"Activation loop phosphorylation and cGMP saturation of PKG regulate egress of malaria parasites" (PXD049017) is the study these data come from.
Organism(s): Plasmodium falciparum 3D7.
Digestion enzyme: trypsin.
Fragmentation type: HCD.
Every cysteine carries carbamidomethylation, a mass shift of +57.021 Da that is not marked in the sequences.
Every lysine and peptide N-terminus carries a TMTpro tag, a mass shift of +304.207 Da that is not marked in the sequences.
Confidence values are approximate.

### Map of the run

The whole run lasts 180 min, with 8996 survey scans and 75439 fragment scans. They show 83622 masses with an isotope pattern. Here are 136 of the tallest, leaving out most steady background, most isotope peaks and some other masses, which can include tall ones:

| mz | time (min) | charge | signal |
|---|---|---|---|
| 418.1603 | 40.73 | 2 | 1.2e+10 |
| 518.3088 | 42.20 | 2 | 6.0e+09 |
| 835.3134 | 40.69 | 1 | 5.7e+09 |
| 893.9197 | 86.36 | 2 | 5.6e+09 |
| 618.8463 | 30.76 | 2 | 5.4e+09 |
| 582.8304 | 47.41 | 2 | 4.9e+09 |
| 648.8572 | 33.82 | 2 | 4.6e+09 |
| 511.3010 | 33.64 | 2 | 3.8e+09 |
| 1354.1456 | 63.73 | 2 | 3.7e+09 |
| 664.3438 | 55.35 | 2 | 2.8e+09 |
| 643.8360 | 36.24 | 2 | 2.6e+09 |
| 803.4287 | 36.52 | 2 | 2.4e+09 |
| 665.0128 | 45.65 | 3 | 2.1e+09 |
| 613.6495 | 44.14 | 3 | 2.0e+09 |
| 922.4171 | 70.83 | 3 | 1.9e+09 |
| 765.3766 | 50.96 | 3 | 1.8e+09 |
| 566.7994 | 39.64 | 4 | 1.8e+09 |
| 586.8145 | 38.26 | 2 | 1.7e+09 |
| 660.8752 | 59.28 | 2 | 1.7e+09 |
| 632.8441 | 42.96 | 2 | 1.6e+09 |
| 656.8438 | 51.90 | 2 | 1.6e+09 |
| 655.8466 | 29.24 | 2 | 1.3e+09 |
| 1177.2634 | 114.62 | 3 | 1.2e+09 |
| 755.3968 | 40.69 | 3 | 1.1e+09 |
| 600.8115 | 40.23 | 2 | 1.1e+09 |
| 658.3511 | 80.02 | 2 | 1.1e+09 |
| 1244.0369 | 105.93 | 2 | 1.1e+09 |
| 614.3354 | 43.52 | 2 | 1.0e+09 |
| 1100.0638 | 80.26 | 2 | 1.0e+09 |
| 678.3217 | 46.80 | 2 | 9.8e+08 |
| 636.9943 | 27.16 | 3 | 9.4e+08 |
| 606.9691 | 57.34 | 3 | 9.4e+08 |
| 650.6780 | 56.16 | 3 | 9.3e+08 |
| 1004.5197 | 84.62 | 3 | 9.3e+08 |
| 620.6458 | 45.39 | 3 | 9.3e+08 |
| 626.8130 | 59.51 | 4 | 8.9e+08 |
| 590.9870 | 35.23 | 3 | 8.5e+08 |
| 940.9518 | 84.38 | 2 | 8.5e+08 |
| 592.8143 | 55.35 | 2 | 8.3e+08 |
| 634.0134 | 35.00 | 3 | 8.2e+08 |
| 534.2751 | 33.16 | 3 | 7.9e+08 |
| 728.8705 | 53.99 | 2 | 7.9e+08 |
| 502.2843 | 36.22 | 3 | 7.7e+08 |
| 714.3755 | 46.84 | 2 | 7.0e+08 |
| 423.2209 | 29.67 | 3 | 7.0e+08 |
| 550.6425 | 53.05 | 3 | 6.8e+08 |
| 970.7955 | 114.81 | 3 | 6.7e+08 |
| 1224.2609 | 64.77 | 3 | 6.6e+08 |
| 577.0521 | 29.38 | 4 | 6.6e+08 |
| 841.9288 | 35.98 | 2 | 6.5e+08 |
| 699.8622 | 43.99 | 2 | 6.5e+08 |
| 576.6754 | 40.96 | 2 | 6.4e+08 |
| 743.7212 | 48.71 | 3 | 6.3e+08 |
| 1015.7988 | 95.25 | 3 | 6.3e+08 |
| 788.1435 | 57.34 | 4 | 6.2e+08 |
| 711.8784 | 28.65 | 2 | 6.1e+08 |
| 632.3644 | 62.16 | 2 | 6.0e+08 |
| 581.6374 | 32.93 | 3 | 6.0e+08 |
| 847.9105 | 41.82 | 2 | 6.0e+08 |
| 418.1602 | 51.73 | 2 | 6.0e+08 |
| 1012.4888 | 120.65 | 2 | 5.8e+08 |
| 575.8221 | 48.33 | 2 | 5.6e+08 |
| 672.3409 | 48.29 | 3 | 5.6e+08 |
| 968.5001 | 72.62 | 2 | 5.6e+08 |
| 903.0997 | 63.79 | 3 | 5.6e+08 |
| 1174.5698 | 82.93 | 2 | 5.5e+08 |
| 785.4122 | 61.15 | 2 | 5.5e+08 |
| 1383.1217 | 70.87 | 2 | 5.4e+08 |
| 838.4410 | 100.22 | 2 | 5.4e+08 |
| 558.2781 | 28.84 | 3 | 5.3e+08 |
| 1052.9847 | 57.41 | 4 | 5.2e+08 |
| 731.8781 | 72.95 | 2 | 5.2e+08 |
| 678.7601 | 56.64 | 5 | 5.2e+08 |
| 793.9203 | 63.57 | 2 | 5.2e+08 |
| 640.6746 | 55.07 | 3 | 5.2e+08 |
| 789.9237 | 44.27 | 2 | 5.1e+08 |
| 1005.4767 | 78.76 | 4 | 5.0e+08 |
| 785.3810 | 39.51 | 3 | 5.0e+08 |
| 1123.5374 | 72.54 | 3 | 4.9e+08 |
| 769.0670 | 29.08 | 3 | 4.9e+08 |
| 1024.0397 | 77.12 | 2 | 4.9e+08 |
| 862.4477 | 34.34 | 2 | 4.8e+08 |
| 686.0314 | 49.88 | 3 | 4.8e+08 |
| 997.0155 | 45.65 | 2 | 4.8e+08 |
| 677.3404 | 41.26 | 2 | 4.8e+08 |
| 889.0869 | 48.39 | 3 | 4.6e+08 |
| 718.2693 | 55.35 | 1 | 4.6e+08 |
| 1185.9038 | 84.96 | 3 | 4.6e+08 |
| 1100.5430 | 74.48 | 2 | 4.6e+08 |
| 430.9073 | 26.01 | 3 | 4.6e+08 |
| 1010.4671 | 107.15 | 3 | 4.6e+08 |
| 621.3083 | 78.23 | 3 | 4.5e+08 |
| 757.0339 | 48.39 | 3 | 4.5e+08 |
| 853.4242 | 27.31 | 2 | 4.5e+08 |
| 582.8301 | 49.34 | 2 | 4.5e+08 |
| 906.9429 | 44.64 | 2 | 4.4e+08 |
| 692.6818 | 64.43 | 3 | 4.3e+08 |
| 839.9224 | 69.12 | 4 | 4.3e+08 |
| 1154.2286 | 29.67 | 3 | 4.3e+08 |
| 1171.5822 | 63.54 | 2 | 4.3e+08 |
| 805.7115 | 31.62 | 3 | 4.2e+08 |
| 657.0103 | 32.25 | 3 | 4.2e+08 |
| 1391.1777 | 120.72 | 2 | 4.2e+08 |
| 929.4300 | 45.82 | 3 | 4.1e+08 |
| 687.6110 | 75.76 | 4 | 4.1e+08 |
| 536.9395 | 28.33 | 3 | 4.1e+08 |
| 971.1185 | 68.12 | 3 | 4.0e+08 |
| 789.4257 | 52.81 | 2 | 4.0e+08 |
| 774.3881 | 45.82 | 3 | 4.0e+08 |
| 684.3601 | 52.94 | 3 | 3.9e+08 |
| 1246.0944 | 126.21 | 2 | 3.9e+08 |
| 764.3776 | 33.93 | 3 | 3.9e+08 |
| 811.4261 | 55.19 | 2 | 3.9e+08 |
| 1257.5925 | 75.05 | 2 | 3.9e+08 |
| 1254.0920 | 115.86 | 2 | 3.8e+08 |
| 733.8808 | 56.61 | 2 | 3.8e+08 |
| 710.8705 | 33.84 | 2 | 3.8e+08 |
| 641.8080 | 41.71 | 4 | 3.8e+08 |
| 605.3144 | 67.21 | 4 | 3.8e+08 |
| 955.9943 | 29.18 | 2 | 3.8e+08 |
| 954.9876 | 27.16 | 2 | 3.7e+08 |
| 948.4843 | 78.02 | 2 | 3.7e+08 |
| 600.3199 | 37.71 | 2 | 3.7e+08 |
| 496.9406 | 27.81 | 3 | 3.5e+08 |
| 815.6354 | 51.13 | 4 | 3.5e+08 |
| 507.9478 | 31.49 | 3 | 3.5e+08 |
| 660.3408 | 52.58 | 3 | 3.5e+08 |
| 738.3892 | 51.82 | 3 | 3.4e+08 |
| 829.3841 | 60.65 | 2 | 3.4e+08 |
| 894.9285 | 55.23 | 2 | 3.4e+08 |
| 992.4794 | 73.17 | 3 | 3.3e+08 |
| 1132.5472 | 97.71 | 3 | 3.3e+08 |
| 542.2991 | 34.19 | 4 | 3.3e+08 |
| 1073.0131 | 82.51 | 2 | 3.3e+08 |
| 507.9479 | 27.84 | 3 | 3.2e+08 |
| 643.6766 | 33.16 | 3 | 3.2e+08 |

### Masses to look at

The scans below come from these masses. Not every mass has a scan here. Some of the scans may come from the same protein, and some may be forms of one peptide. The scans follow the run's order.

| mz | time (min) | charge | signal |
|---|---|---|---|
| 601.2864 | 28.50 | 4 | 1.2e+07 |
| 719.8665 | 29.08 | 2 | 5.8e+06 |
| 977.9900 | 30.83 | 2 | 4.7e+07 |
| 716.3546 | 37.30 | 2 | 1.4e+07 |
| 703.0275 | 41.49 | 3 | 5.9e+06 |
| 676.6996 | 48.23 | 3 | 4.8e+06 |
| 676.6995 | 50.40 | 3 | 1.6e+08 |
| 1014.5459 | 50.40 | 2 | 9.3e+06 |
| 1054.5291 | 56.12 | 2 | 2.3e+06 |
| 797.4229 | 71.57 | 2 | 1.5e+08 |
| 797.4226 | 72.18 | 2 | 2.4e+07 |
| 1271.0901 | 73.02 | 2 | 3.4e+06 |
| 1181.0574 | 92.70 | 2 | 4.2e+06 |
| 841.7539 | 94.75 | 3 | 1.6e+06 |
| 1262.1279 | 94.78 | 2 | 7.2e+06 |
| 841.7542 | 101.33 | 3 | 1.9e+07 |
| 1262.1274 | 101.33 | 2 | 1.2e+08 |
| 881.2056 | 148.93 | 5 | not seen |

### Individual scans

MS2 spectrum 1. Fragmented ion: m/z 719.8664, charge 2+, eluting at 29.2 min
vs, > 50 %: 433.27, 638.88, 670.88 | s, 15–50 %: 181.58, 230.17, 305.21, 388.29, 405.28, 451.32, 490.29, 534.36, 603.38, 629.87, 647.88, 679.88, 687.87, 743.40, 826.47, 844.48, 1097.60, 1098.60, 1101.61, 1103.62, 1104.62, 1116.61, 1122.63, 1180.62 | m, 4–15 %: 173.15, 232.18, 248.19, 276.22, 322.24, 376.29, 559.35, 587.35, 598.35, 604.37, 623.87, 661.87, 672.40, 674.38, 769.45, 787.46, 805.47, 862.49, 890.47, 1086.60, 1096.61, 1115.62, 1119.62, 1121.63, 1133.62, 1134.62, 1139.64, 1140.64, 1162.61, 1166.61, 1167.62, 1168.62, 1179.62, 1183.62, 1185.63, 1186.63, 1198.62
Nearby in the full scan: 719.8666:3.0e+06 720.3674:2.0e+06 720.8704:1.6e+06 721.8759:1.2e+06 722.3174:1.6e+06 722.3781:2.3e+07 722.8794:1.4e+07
Interpretation: QGPSS[Phospho]M[Oxidation]K (prob. 0.95) / QGPS[Phospho]SM[Oxidation]K (prob. 0.05)
From: DNA topoisomerase 2 (PF3D7_1433500, Q8ILC8)
Annotated peaks under the best match: y1 451.32, y2 598.35, b1 433.27, b2 490.29, b3 587.35, b4 674.38, y2-CH4SO 534.36, b5-H3PO4 743.40, a1 405.28, a3 559.35, precursor-H3PO4 2+ 670.88, precursor-CH4SO 2+ 687.87, cleaved tag 305.21

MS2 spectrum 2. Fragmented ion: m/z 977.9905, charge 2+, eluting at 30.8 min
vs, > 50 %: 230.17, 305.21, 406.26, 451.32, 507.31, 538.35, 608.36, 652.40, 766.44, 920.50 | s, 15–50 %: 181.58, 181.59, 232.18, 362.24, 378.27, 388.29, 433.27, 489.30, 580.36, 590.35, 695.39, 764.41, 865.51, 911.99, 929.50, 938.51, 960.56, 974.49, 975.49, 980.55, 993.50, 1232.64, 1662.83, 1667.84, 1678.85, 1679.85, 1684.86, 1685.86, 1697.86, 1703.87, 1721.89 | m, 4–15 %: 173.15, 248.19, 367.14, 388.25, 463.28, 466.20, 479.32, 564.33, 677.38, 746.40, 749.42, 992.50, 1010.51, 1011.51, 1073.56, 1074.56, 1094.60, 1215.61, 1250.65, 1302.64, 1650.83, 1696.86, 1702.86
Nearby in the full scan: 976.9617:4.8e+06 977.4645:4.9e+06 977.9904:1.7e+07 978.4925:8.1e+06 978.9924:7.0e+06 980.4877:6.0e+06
Interpretation: TTTSS[Phospho]NNVNNSK (prob. 0.95)
From: DNA topoisomerase 2 (PF3D7_1433500, Q8ILC8)
Annotated peaks: y1 451.32, y2 538.35, y3 652.40, y4 766.44, y5 865.51, b1 406.26, b2 507.31, b3 608.36, b4 695.39, y4-NH3 749.42, b2-H2O 489.30, b3-H2O 590.35, b4-H2O 677.38, b5-H3PO4 764.41, b7-H3PO4 992.50, a1 378.27, a2 479.32, a3 580.36, cleaved tag 305.21

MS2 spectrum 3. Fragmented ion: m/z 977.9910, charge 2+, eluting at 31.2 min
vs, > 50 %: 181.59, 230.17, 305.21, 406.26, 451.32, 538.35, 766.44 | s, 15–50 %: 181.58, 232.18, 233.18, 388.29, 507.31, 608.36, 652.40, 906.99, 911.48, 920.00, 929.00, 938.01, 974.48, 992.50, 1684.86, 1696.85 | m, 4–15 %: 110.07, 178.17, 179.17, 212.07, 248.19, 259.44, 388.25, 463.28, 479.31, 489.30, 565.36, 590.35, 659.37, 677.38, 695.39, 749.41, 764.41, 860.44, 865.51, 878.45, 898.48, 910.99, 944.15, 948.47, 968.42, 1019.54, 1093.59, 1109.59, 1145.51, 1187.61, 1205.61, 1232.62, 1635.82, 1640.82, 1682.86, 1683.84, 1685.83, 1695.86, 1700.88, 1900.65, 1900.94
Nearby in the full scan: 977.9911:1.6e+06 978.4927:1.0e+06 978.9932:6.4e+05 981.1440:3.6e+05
The same precursor as scan 2 and at about the same time. Shared peaks include that scan's b2, b3, b4, y1, y2, y3, y4 and y5.
Interpretation: TTTSS[Phospho]NNVNNSK (prob. 0.95)
From: DNA topoisomerase 2 (PF3D7_1433500, Q8ILC8)
Annotated peaks: y1 451.32, y2 538.35, y3 652.40, y4 766.44, y5 865.51, y7 1093.59, b1 406.26, b2 507.31, b3 608.36, b4 695.39, y4-NH3 749.41, b2-H2O 489.30, b3-H2O 590.35, b4-H2O 677.38, b5-H3PO4 764.41, b6-H3PO4 878.45, b7-H3PO4 992.50, b9-H3PO4 1205.61, a2 479.31, precursor-H3PO4 2+ 929.00, cleaved tag 305.21

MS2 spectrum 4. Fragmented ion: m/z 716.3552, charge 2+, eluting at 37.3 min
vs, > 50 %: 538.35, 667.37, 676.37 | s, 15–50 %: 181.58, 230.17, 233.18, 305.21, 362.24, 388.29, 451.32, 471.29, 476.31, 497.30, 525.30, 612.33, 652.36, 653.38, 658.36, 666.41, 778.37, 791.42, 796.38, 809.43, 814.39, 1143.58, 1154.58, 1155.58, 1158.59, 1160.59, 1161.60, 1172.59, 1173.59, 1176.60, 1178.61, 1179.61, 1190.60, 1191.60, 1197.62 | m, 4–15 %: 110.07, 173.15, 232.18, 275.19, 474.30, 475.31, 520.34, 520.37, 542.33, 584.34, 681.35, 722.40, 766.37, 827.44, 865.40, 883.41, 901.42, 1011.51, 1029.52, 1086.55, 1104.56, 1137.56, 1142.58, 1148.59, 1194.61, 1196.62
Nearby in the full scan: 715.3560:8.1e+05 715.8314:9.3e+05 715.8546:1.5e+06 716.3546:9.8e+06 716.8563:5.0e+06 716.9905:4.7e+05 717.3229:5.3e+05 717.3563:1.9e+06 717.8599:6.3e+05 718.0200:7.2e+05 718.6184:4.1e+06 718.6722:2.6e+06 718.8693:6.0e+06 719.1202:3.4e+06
Interpretation: GYSS[Phospho]DSK (prob. 0.99)
From: Erythrocyte membrane-associated antigen (PF3D7_0422200, Q8IFP4)
Annotated peaks: y1 451.32, y2 538.35, y3 653.38, b1 362.24, b2 525.30, b3 612.33, y2-H2O 520.34, y4-H3PO4 722.40, y5-H3PO4 809.43, b4-H3PO4 681.35, b5-H3PO4 796.38, b6-H3PO4 883.41, a2 497.30, a3 584.34, precursor-H3PO4 2+ 667.37, cleaved tag 305.21

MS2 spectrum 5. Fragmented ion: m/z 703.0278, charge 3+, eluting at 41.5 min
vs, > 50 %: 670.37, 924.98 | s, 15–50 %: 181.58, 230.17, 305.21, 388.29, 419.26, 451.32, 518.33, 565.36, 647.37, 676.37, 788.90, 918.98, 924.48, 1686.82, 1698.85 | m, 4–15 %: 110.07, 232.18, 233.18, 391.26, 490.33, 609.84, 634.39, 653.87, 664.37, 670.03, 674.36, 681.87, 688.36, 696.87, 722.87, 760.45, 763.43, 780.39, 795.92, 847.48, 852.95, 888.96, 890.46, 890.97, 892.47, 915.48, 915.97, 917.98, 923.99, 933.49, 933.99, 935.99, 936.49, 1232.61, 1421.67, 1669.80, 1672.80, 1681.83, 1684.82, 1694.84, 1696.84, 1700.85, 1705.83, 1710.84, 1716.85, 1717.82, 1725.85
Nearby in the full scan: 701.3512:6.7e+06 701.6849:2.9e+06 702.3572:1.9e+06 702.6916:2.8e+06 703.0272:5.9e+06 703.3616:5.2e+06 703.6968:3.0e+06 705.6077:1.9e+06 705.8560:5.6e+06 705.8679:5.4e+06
Interpretation: NVELSNREES[Phospho]NK (prob. 0.99)
From: DNA topoisomerase 2 (PF3D7_1433500, Q8ILC8)
Annotated peaks: y1 451.32, y2 565.36, b1 419.26, b2 518.33, b3 647.37, b4 760.45, b5 847.48, b9 2+ 688.36, y3-H3PO4 634.39, y4-H3PO4 763.43, y5-H3PO4 892.47, y9-H3PO4 2+ 681.87, y11-H3PO4 2+ 795.92, b10-H3PO4 2+ 722.87, a1 391.26, a2 490.33, precursor-H3PO4 3+ 670.37, cleaved tag 305.21

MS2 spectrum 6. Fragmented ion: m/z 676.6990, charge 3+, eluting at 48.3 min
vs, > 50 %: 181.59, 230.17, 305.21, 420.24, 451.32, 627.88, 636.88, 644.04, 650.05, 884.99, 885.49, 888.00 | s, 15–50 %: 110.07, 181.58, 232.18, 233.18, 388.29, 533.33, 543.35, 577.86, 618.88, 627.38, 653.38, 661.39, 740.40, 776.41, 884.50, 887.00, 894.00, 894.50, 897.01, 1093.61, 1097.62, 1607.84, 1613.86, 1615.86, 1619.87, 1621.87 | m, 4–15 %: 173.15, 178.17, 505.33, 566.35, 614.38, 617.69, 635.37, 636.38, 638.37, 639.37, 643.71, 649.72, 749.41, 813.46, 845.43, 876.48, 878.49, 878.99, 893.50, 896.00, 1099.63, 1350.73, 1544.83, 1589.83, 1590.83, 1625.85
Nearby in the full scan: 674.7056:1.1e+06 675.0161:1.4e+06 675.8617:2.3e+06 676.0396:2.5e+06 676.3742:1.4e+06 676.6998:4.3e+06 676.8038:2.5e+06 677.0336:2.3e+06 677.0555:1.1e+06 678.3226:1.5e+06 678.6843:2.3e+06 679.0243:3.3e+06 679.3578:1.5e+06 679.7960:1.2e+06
Interpretation: DLQDS[Phospho]KSDK (prob. 0.99)
From: Casein kinase II subunit beta (PF3D7_1103700, Q8IIW5)
Annotated peaks: y1 451.32, y2 566.35, y3 653.38, y4 2+ 543.35, b1 420.24, b2 533.33, b3 661.39, b4 776.41, y3-H2O 635.37, y5-H3PO4 2+ 577.86, y8-H2O 1590.83, b5-H3PO4 845.43, b6-H3PO4 2+ 639.37, b8-H3PO4 2+ 740.40, a2 505.33, precursor-H3PO4 3+ 644.04, cleaved tag 305.21

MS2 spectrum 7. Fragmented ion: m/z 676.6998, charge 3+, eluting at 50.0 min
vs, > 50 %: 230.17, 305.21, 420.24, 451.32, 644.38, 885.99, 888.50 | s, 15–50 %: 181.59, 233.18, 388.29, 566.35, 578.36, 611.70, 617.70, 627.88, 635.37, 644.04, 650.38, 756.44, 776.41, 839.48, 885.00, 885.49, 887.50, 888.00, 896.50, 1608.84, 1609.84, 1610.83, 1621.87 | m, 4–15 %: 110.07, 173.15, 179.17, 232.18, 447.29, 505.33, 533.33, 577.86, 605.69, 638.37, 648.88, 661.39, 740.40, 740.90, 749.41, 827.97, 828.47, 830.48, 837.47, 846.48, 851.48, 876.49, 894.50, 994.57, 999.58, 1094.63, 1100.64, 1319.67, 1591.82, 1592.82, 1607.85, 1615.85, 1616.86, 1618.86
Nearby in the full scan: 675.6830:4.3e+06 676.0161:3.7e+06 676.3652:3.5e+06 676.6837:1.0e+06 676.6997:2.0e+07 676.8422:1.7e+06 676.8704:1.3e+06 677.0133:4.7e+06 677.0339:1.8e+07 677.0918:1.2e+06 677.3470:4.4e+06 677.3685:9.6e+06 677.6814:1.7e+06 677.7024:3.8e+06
The same precursor as scan 6, but 2 min later. A modification may sit on another residue here, which would move the fragments between the two sites. Shared peaks include scan 6's b1, b2, b3, b4, y1 and y2.
Interpretation: DLQDSKS[Phospho]DK (prob. 0.90) / DLQDS[Phospho]KSDK (prob. 0.10)
From: Casein kinase II subunit beta (PF3D7_1103700, Q8IIW5)
Annotated peaks under the best match: y1 451.32, y2 566.35, y8 1608.84, b1 420.24, b2 533.33, b3 661.39, b4 776.41, y3-H3PO4 635.37, y5-H3PO4 2+ 577.86, y8-NH3 1591.82, b8-H3PO4 2+ 740.40, a2 505.33, precursor-H3PO4 3+ 644.04, cleaved tag 305.21, y5-H3PO4 2+ M+1 578.36, b8-H3PO4 2+ M+1 740.90, y8-NH3 M+1 1592.82, y8 M+1 1609.84, y8 M+2 1610.83

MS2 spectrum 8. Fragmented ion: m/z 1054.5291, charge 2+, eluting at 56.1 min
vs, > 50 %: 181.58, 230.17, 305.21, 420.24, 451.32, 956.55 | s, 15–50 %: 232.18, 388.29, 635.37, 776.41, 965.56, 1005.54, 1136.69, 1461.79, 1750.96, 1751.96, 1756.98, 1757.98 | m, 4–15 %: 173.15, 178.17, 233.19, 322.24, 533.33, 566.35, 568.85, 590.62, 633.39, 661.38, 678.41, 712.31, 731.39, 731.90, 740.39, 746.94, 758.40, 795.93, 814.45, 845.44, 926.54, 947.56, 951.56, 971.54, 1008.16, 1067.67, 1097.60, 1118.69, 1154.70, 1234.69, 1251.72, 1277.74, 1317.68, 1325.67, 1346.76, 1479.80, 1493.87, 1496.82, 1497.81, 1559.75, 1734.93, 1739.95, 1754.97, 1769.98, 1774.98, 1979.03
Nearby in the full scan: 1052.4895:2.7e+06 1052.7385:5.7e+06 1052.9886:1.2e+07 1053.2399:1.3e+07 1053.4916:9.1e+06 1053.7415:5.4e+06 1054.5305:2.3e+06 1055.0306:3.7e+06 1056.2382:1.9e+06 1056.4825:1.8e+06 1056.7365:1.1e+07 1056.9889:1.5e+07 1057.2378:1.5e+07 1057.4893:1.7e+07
Compared with scan 7, the neutral mass is about 79.97 Da heavier. Shared peaks include scan 7's b1, b2, b3, b4, y1 and y2.
Interpretation: DLQDS[Phospho]KS[Phospho]DK (prob. 0.99)
From: Casein kinase II subunit beta (PF3D7_1103700, Q8IIW5)
Annotated peaks: y1 451.32, y2 566.35, b1 420.24, b2 533.33, b3 661.38, b4 776.41, y3-H3PO4 635.37, y4-H3PO4 1067.67, y8-H3PO4 2+ 795.93, b4-H2O 758.40, b5-H3PO4 845.44, b6-H3PO4 1277.74, a3 633.39, precursor-H3PO4 2+ 1005.54, cleaved tag 305.21

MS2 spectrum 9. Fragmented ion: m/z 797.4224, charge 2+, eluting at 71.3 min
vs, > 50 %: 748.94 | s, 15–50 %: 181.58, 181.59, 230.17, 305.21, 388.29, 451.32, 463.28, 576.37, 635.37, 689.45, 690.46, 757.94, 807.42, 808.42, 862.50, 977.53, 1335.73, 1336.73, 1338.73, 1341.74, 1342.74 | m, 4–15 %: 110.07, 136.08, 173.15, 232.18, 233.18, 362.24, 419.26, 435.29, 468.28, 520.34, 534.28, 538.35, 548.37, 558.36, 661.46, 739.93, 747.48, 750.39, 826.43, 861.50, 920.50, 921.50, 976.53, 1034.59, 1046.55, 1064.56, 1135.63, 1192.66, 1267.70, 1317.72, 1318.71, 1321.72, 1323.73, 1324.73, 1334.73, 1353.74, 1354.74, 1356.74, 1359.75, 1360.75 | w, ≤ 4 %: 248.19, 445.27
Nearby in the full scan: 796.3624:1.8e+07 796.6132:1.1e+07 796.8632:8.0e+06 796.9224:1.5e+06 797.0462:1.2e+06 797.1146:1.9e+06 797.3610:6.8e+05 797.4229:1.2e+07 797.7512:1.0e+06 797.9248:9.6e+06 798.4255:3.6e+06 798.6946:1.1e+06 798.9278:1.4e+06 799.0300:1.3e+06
Interpretation: GTLIGDDS[Phospho]K (prob. 0.99)
From: DNA topoisomerase 2 (PF3D7_1433500, Q8ILC8)
Annotated peaks: y1 451.32, b1 362.24, b2 463.28, b3 576.37, b4 689.45, b6 861.50, b7 976.53, y2-H3PO4 520.34, y3-H3PO4 635.37, y4-H3PO4 750.39, y5-H3PO4 807.42, y6-H3PO4 920.50, b2-H2O 445.27, b3-H2O 558.36, a2 435.29, a3 548.37, a4 661.46, cleaved tag 305.21

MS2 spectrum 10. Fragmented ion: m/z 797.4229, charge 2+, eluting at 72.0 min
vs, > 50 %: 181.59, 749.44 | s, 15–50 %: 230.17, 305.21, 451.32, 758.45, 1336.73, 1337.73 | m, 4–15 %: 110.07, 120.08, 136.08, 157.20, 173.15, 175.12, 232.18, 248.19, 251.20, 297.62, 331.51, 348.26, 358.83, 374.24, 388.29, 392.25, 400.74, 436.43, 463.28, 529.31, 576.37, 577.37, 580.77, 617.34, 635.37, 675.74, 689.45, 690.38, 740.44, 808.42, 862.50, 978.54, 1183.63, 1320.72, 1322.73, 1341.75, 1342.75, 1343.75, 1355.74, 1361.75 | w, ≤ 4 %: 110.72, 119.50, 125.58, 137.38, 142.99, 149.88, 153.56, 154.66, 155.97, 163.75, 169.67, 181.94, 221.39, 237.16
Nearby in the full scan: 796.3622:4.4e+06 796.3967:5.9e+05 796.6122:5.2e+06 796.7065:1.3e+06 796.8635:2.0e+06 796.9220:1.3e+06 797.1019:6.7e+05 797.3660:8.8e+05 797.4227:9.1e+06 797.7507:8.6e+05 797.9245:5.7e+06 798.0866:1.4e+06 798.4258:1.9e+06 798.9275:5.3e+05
Same precursor as scan 9. The peaks in common include that scan's b2, b3, b4 and y1.
Interpretation: GTLIGDDS[Phospho]K (prob. 0.90)
From: DNA topoisomerase 2 (PF3D7_1433500, Q8ILC8)
Annotated peaks: y1 451.32, b2 463.28, b3 576.37, b4 689.45, y3-H3PO4 635.37, cleaved tag 305.21

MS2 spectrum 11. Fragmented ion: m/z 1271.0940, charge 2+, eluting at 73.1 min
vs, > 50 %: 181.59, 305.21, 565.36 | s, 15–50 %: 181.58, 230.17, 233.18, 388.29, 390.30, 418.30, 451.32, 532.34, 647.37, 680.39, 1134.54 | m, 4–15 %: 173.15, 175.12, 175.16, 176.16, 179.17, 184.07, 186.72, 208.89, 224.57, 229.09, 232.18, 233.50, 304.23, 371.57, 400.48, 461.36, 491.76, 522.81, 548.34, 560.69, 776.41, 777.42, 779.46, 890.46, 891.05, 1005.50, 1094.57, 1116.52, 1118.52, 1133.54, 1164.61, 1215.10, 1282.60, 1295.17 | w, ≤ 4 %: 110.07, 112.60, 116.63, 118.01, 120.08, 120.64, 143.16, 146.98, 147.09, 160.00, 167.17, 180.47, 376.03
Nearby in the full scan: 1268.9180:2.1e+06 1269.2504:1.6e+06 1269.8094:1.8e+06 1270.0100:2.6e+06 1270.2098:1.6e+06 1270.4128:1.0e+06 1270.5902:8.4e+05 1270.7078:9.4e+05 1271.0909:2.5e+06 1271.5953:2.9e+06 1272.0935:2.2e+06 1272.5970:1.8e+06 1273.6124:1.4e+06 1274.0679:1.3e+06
Interpretation: LNDENNEFS[Phospho]SNNVDNK (prob. 0.95)
From: DNA topoisomerase 2 (PF3D7_1433500, Q8ILC8)
Annotated peaks: y1 451.32, y2 565.36, y3 680.39, y4 779.46, y7 1094.57, b1 418.30, b2 532.34, b3 647.37, b4 776.41, b5 890.46, b7 1133.54, y2-NH3 548.34, b7-NH3 1116.52, a1 390.30, imm(F) 120.08, cleaved tag 305.21

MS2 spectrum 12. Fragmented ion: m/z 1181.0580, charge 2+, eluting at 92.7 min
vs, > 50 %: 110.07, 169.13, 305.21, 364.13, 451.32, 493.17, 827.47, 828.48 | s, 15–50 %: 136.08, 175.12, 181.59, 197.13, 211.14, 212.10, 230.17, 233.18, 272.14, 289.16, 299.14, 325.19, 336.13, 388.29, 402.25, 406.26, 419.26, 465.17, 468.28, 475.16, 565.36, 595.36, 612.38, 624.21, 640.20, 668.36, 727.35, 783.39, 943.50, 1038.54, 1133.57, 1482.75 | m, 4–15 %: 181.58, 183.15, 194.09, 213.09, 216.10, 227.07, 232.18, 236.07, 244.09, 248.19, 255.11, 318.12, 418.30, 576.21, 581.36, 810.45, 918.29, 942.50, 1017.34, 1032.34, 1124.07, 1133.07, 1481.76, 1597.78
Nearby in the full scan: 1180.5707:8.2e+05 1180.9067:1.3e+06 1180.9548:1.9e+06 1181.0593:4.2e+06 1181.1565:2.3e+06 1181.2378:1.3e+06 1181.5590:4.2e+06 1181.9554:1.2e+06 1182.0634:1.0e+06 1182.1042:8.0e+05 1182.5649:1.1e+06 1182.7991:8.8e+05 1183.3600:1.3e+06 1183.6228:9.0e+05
Interpretation: TFDDNNNLT[Phospho]DNTPLINR (prob. 0.99)
From: DNA topoisomerase 2 (PF3D7_1433500, Q8ILC8)
Annotated peaks: y1 175.12, y2 289.16, y3 402.25, y5 612.38, y7 827.47, y8 942.50, b1 406.26, b3 668.36, b4 783.39, y2-NH3 272.14, y5-NH3 595.36, y7-NH3 810.45, cleaved tag 305.21

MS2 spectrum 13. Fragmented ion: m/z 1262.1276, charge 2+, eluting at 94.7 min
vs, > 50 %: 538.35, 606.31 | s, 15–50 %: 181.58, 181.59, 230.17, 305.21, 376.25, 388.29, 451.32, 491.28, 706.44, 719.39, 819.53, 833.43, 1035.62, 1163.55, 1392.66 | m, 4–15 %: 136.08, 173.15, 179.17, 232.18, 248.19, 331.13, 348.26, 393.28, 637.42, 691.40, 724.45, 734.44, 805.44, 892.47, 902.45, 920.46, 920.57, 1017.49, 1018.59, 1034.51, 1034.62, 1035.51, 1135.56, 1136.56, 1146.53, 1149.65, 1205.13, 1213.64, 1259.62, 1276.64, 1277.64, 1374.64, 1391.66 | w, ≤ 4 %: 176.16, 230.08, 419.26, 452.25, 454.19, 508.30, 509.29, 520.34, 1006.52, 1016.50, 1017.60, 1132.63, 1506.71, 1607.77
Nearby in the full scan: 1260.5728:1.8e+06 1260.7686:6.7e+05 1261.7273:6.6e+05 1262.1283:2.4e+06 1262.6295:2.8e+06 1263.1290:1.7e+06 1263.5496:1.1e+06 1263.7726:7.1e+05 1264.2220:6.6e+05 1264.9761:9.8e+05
Interpretation: ADDLNSNELDNTLS[Phospho]VSK (prob. 0.90) / ADDLNSNELDNT[Phospho]LSVSK (prob. 0.10)
From: DNA topoisomerase 2 (PF3D7_1433500, Q8ILC8)
Annotated peaks under the best match: y1 451.32, y2 538.35, y3 637.42, b1 376.25, b2 491.28, b3 606.31, b4 719.39, b5 833.43, b6 920.46, b7 1034.51, b8 1163.55, b9 1276.64, b10 1391.66, y2-H2O 520.34, y4-H3PO4 706.44, y5-H3PO4 819.53, y6-H3PO4 920.57, y7-H3PO4 1034.62, y8-H3PO4 1149.65, b6-H2O 902.45, b7-H2O 1016.50, b8-NH3 1146.53, b9-NH3 1259.62, b10-NH3 1374.64, a1 348.26, a4 691.40, a5 805.44, a6 892.47, a7 1006.52, a8 1135.56, internal DN 230.08, internal SNE 331.13, cleaved tag 305.21, b7 M+1 1035.51, y7-H3PO4 M+1 1035.62, a8 M+1 1136.56, b9 M+1 1277.64

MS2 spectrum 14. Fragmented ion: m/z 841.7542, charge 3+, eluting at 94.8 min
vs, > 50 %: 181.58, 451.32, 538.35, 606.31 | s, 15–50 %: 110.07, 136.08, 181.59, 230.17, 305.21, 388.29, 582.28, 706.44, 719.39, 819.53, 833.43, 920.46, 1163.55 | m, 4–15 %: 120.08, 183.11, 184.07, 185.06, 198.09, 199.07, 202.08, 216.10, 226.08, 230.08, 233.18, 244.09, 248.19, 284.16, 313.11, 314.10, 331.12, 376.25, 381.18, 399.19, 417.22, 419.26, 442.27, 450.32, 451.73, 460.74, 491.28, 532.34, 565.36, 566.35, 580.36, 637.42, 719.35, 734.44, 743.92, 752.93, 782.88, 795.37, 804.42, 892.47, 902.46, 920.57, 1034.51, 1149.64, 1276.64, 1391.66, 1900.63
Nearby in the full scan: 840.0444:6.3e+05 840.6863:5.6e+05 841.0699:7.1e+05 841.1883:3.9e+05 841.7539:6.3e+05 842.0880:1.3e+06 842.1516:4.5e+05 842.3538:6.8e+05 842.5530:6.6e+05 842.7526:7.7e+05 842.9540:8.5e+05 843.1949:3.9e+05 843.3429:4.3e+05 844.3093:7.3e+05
The same neutral mass as scan 13, at another charge and at about the same time. The peaks in common include that scan's b6, b7, b8, b9, b10, y1, y2 and y3.
Interpretation: ADDLNSNELDNTLS[Phospho]VSK (prob. 0.99)
From: DNA topoisomerase 2 (PF3D7_1433500, Q8ILC8)
Annotated peaks: y1 451.32, y2 538.35, y3 637.42, y4 804.42, b1 376.25, b2 491.28, b3 606.31, b4 719.39, b5 833.43, b6 920.46, b7 1034.51, b8 1163.55, b9 1276.64, b10 1391.66, y4-H3PO4 706.44, y5-H3PO4 819.53, y6-H3PO4 920.57, y8-H3PO4 1149.64, b6-H2O 902.46, a6 892.47, internal NS-H2O 184.07, internal NT-H2O 198.09, internal NS 202.08, internal NT 216.10, internal NE-H2O 226.08, internal DN 230.08, internal NE 244.09, internal SNE-H2O 313.11, internal SNE 331.12, cleaved tag 305.21

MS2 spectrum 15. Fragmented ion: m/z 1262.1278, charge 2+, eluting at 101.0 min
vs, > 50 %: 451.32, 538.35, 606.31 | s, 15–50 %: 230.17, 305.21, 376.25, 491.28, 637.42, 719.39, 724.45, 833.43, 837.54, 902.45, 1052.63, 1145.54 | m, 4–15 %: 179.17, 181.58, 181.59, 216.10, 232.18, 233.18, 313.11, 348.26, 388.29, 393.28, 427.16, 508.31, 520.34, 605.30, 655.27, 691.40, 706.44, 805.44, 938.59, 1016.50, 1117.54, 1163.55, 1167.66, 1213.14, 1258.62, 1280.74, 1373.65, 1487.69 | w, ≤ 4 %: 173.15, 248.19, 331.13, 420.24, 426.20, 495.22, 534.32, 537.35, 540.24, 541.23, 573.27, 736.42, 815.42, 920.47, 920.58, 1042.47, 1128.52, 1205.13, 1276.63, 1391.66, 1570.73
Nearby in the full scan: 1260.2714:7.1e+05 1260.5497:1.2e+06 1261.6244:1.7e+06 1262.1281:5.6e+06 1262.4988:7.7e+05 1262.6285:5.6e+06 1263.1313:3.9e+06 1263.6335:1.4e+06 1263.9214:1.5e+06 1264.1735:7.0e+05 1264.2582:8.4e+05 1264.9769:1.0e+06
The same neutral mass as scan 14, at another charge, but 6 min later. A modification may sit on another residue here, which would move the fragments between the two sites. Recurring here: that scan's b1, b2, b3, b4, b5, y1, y2 and y3.
Interpretation: ADDLNS[Phospho]NELDNTLSVSK (prob. 0.99)
From: DNA topoisomerase 2 (PF3D7_1433500, Q8ILC8)
Annotated peaks: y1 451.32, y2 538.35, y3 637.42, y4 724.45, y5 837.54, y6 938.59, y7 1052.63, y8 1167.66, y9 1280.74, b1 376.25, b2 491.28, b3 606.31, b4 719.39, b5 833.43, y2-H2O 520.34, y4-H2O 706.44, y6-H2O 920.58, b5-H2O 815.42, b6-H3PO4 902.45, b7-H3PO4 1016.50, b8-H3PO4 1145.54, b9-H3PO4 1258.62, b10-H3PO4 1373.65, b11-H3PO4 1487.69, a1 348.26, a4 691.40, a5 805.44, precursor-H3PO4 2+ 1213.14, internal NT 216.10, internal DNT-H2O 313.11, internal DNT 331.13, cleaved tag 305.21

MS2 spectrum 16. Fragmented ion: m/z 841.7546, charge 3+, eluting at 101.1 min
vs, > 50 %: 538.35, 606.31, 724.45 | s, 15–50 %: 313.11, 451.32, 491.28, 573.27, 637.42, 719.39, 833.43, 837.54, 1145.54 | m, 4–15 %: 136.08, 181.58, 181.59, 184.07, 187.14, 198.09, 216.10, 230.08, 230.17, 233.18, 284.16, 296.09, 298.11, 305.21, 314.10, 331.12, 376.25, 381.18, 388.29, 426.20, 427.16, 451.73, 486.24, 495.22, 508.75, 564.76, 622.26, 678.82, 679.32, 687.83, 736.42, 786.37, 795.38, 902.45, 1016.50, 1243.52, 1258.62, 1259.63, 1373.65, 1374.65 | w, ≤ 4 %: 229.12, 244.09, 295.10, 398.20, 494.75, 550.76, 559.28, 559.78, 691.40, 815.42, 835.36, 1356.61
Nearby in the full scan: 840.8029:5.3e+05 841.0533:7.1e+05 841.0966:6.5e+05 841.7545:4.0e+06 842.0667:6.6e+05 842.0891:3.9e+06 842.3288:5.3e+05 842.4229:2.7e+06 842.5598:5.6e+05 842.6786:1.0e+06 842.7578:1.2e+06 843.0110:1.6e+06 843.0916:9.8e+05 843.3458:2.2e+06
The same neutral mass as scan 15, at another charge and at about the same time. The peaks in common include that scan's b3, b4, b5, y1, y2, y3, y4 and y5.
Interpretation: ADDLNS[Phospho]NELDNTLSVSK (prob. 0.99)
From: DNA topoisomerase 2 (PF3D7_1433500, Q8ILC8)
Annotated peaks: y1 451.32, y2 538.35, y3 637.42, y4 724.45, y5 837.54, b1 376.25, b2 491.28, b3 606.31, b4 719.39, b5 833.43, b8 1243.52, b9 1356.61, b5-H2O 815.42, b6-H3PO4 902.45, b7-H3PO4 1016.50, b8-H3PO4 1145.54, b9-H3PO4 1258.62, b10-H3PO4 1373.65, a4 691.40, internal NT-H2O 198.09, internal NT 216.10, internal DL 229.12, internal DN 230.08, internal NE 244.09, internal DNT-H2O 313.11, internal DNT 331.12, cleaved tag 305.21, b10-H3PO4 M+1 1374.65

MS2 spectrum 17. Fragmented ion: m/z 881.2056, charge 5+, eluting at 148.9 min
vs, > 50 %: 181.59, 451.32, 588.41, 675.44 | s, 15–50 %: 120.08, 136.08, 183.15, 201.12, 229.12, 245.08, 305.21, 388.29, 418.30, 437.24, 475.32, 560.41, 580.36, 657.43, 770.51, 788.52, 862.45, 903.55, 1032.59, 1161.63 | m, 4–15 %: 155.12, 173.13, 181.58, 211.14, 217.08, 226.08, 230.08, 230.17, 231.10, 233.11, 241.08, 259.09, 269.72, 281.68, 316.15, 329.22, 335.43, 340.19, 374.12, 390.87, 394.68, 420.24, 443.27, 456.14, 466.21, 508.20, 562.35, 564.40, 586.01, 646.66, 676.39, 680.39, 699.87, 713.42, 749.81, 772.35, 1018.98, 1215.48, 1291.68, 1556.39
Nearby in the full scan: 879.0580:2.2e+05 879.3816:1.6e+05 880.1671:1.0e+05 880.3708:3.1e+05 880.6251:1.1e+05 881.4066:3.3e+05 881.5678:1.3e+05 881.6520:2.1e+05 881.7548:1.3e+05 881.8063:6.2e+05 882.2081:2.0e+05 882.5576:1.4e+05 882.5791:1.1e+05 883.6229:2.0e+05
Interpretation: none found

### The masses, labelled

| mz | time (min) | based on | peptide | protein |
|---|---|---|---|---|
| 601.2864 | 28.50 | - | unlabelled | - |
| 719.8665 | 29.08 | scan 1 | QGPSS[Phospho]M[Oxidation]K (site uncertain) | DNA topoisomerase 2 (Q8ILC8) |
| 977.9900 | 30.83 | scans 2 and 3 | TTTSS[Phospho]NNVNNSK | DNA topoisomerase 2 (Q8ILC8) |
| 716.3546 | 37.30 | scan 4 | GYSS[Phospho]DSK | Erythrocyte membrane-associated antigen (Q8IFP4) |
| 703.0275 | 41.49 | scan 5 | NVELSNREES[Phospho]NK | DNA topoisomerase 2 (Q8ILC8) |
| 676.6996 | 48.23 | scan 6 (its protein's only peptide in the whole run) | DLQDS[Phospho]KSDK | Casein kinase II subunit beta (Q8IIW5) (rests on one peptide) |
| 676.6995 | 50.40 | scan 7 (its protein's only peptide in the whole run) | DLQDSKS[Phospho]DK (site uncertain) | Casein kinase II subunit beta (Q8IIW5) (rests on one peptide) |
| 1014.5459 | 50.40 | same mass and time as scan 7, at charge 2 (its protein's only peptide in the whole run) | DLQDSKS[Phospho]DK (site uncertain) | Casein kinase II subunit beta (Q8IIW5) (rests on one peptide) |
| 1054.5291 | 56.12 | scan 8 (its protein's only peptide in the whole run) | DLQDS[Phospho]KS[Phospho]DK | Casein kinase II subunit beta (Q8IIW5) (rests on one peptide) |
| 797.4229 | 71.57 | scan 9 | GTLIGDDS[Phospho]K | DNA topoisomerase 2 (Q8ILC8) |
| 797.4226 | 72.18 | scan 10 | GTLIGDDS[Phospho]K | DNA topoisomerase 2 (Q8ILC8) |
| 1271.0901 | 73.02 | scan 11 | LNDENNEFS[Phospho]SNNVDNK | DNA topoisomerase 2 (Q8ILC8) |
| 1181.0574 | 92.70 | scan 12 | TFDDNNNLT[Phospho]DNTPLINR | DNA topoisomerase 2 (Q8ILC8) |
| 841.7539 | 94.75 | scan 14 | ADDLNSNELDNTLS[Phospho]VSK | DNA topoisomerase 2 (Q8ILC8) |
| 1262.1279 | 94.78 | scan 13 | ADDLNSNELDNTLS[Phospho]VSK (site uncertain) | DNA topoisomerase 2 (Q8ILC8) |
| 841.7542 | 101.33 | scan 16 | ADDLNS[Phospho]NELDNTLSVSK | DNA topoisomerase 2 (Q8ILC8) |
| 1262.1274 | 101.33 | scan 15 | ADDLNS[Phospho]NELDNTLSVSK | DNA topoisomerase 2 (Q8ILC8) |
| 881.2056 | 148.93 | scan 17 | unlabelled | - |

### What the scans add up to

- Scans 1, 2, 3, 5, 9, 10, 11, 12, 13, 14, 15 and 16: 7 peptides of DNA topoisomerase 2 (PF3D7_1433500, Q8ILC8). These scans cover residues 1202-1213, 1220-1226, 1266-1277, 1283-1332 and 1436-1444 of its 1472 residues.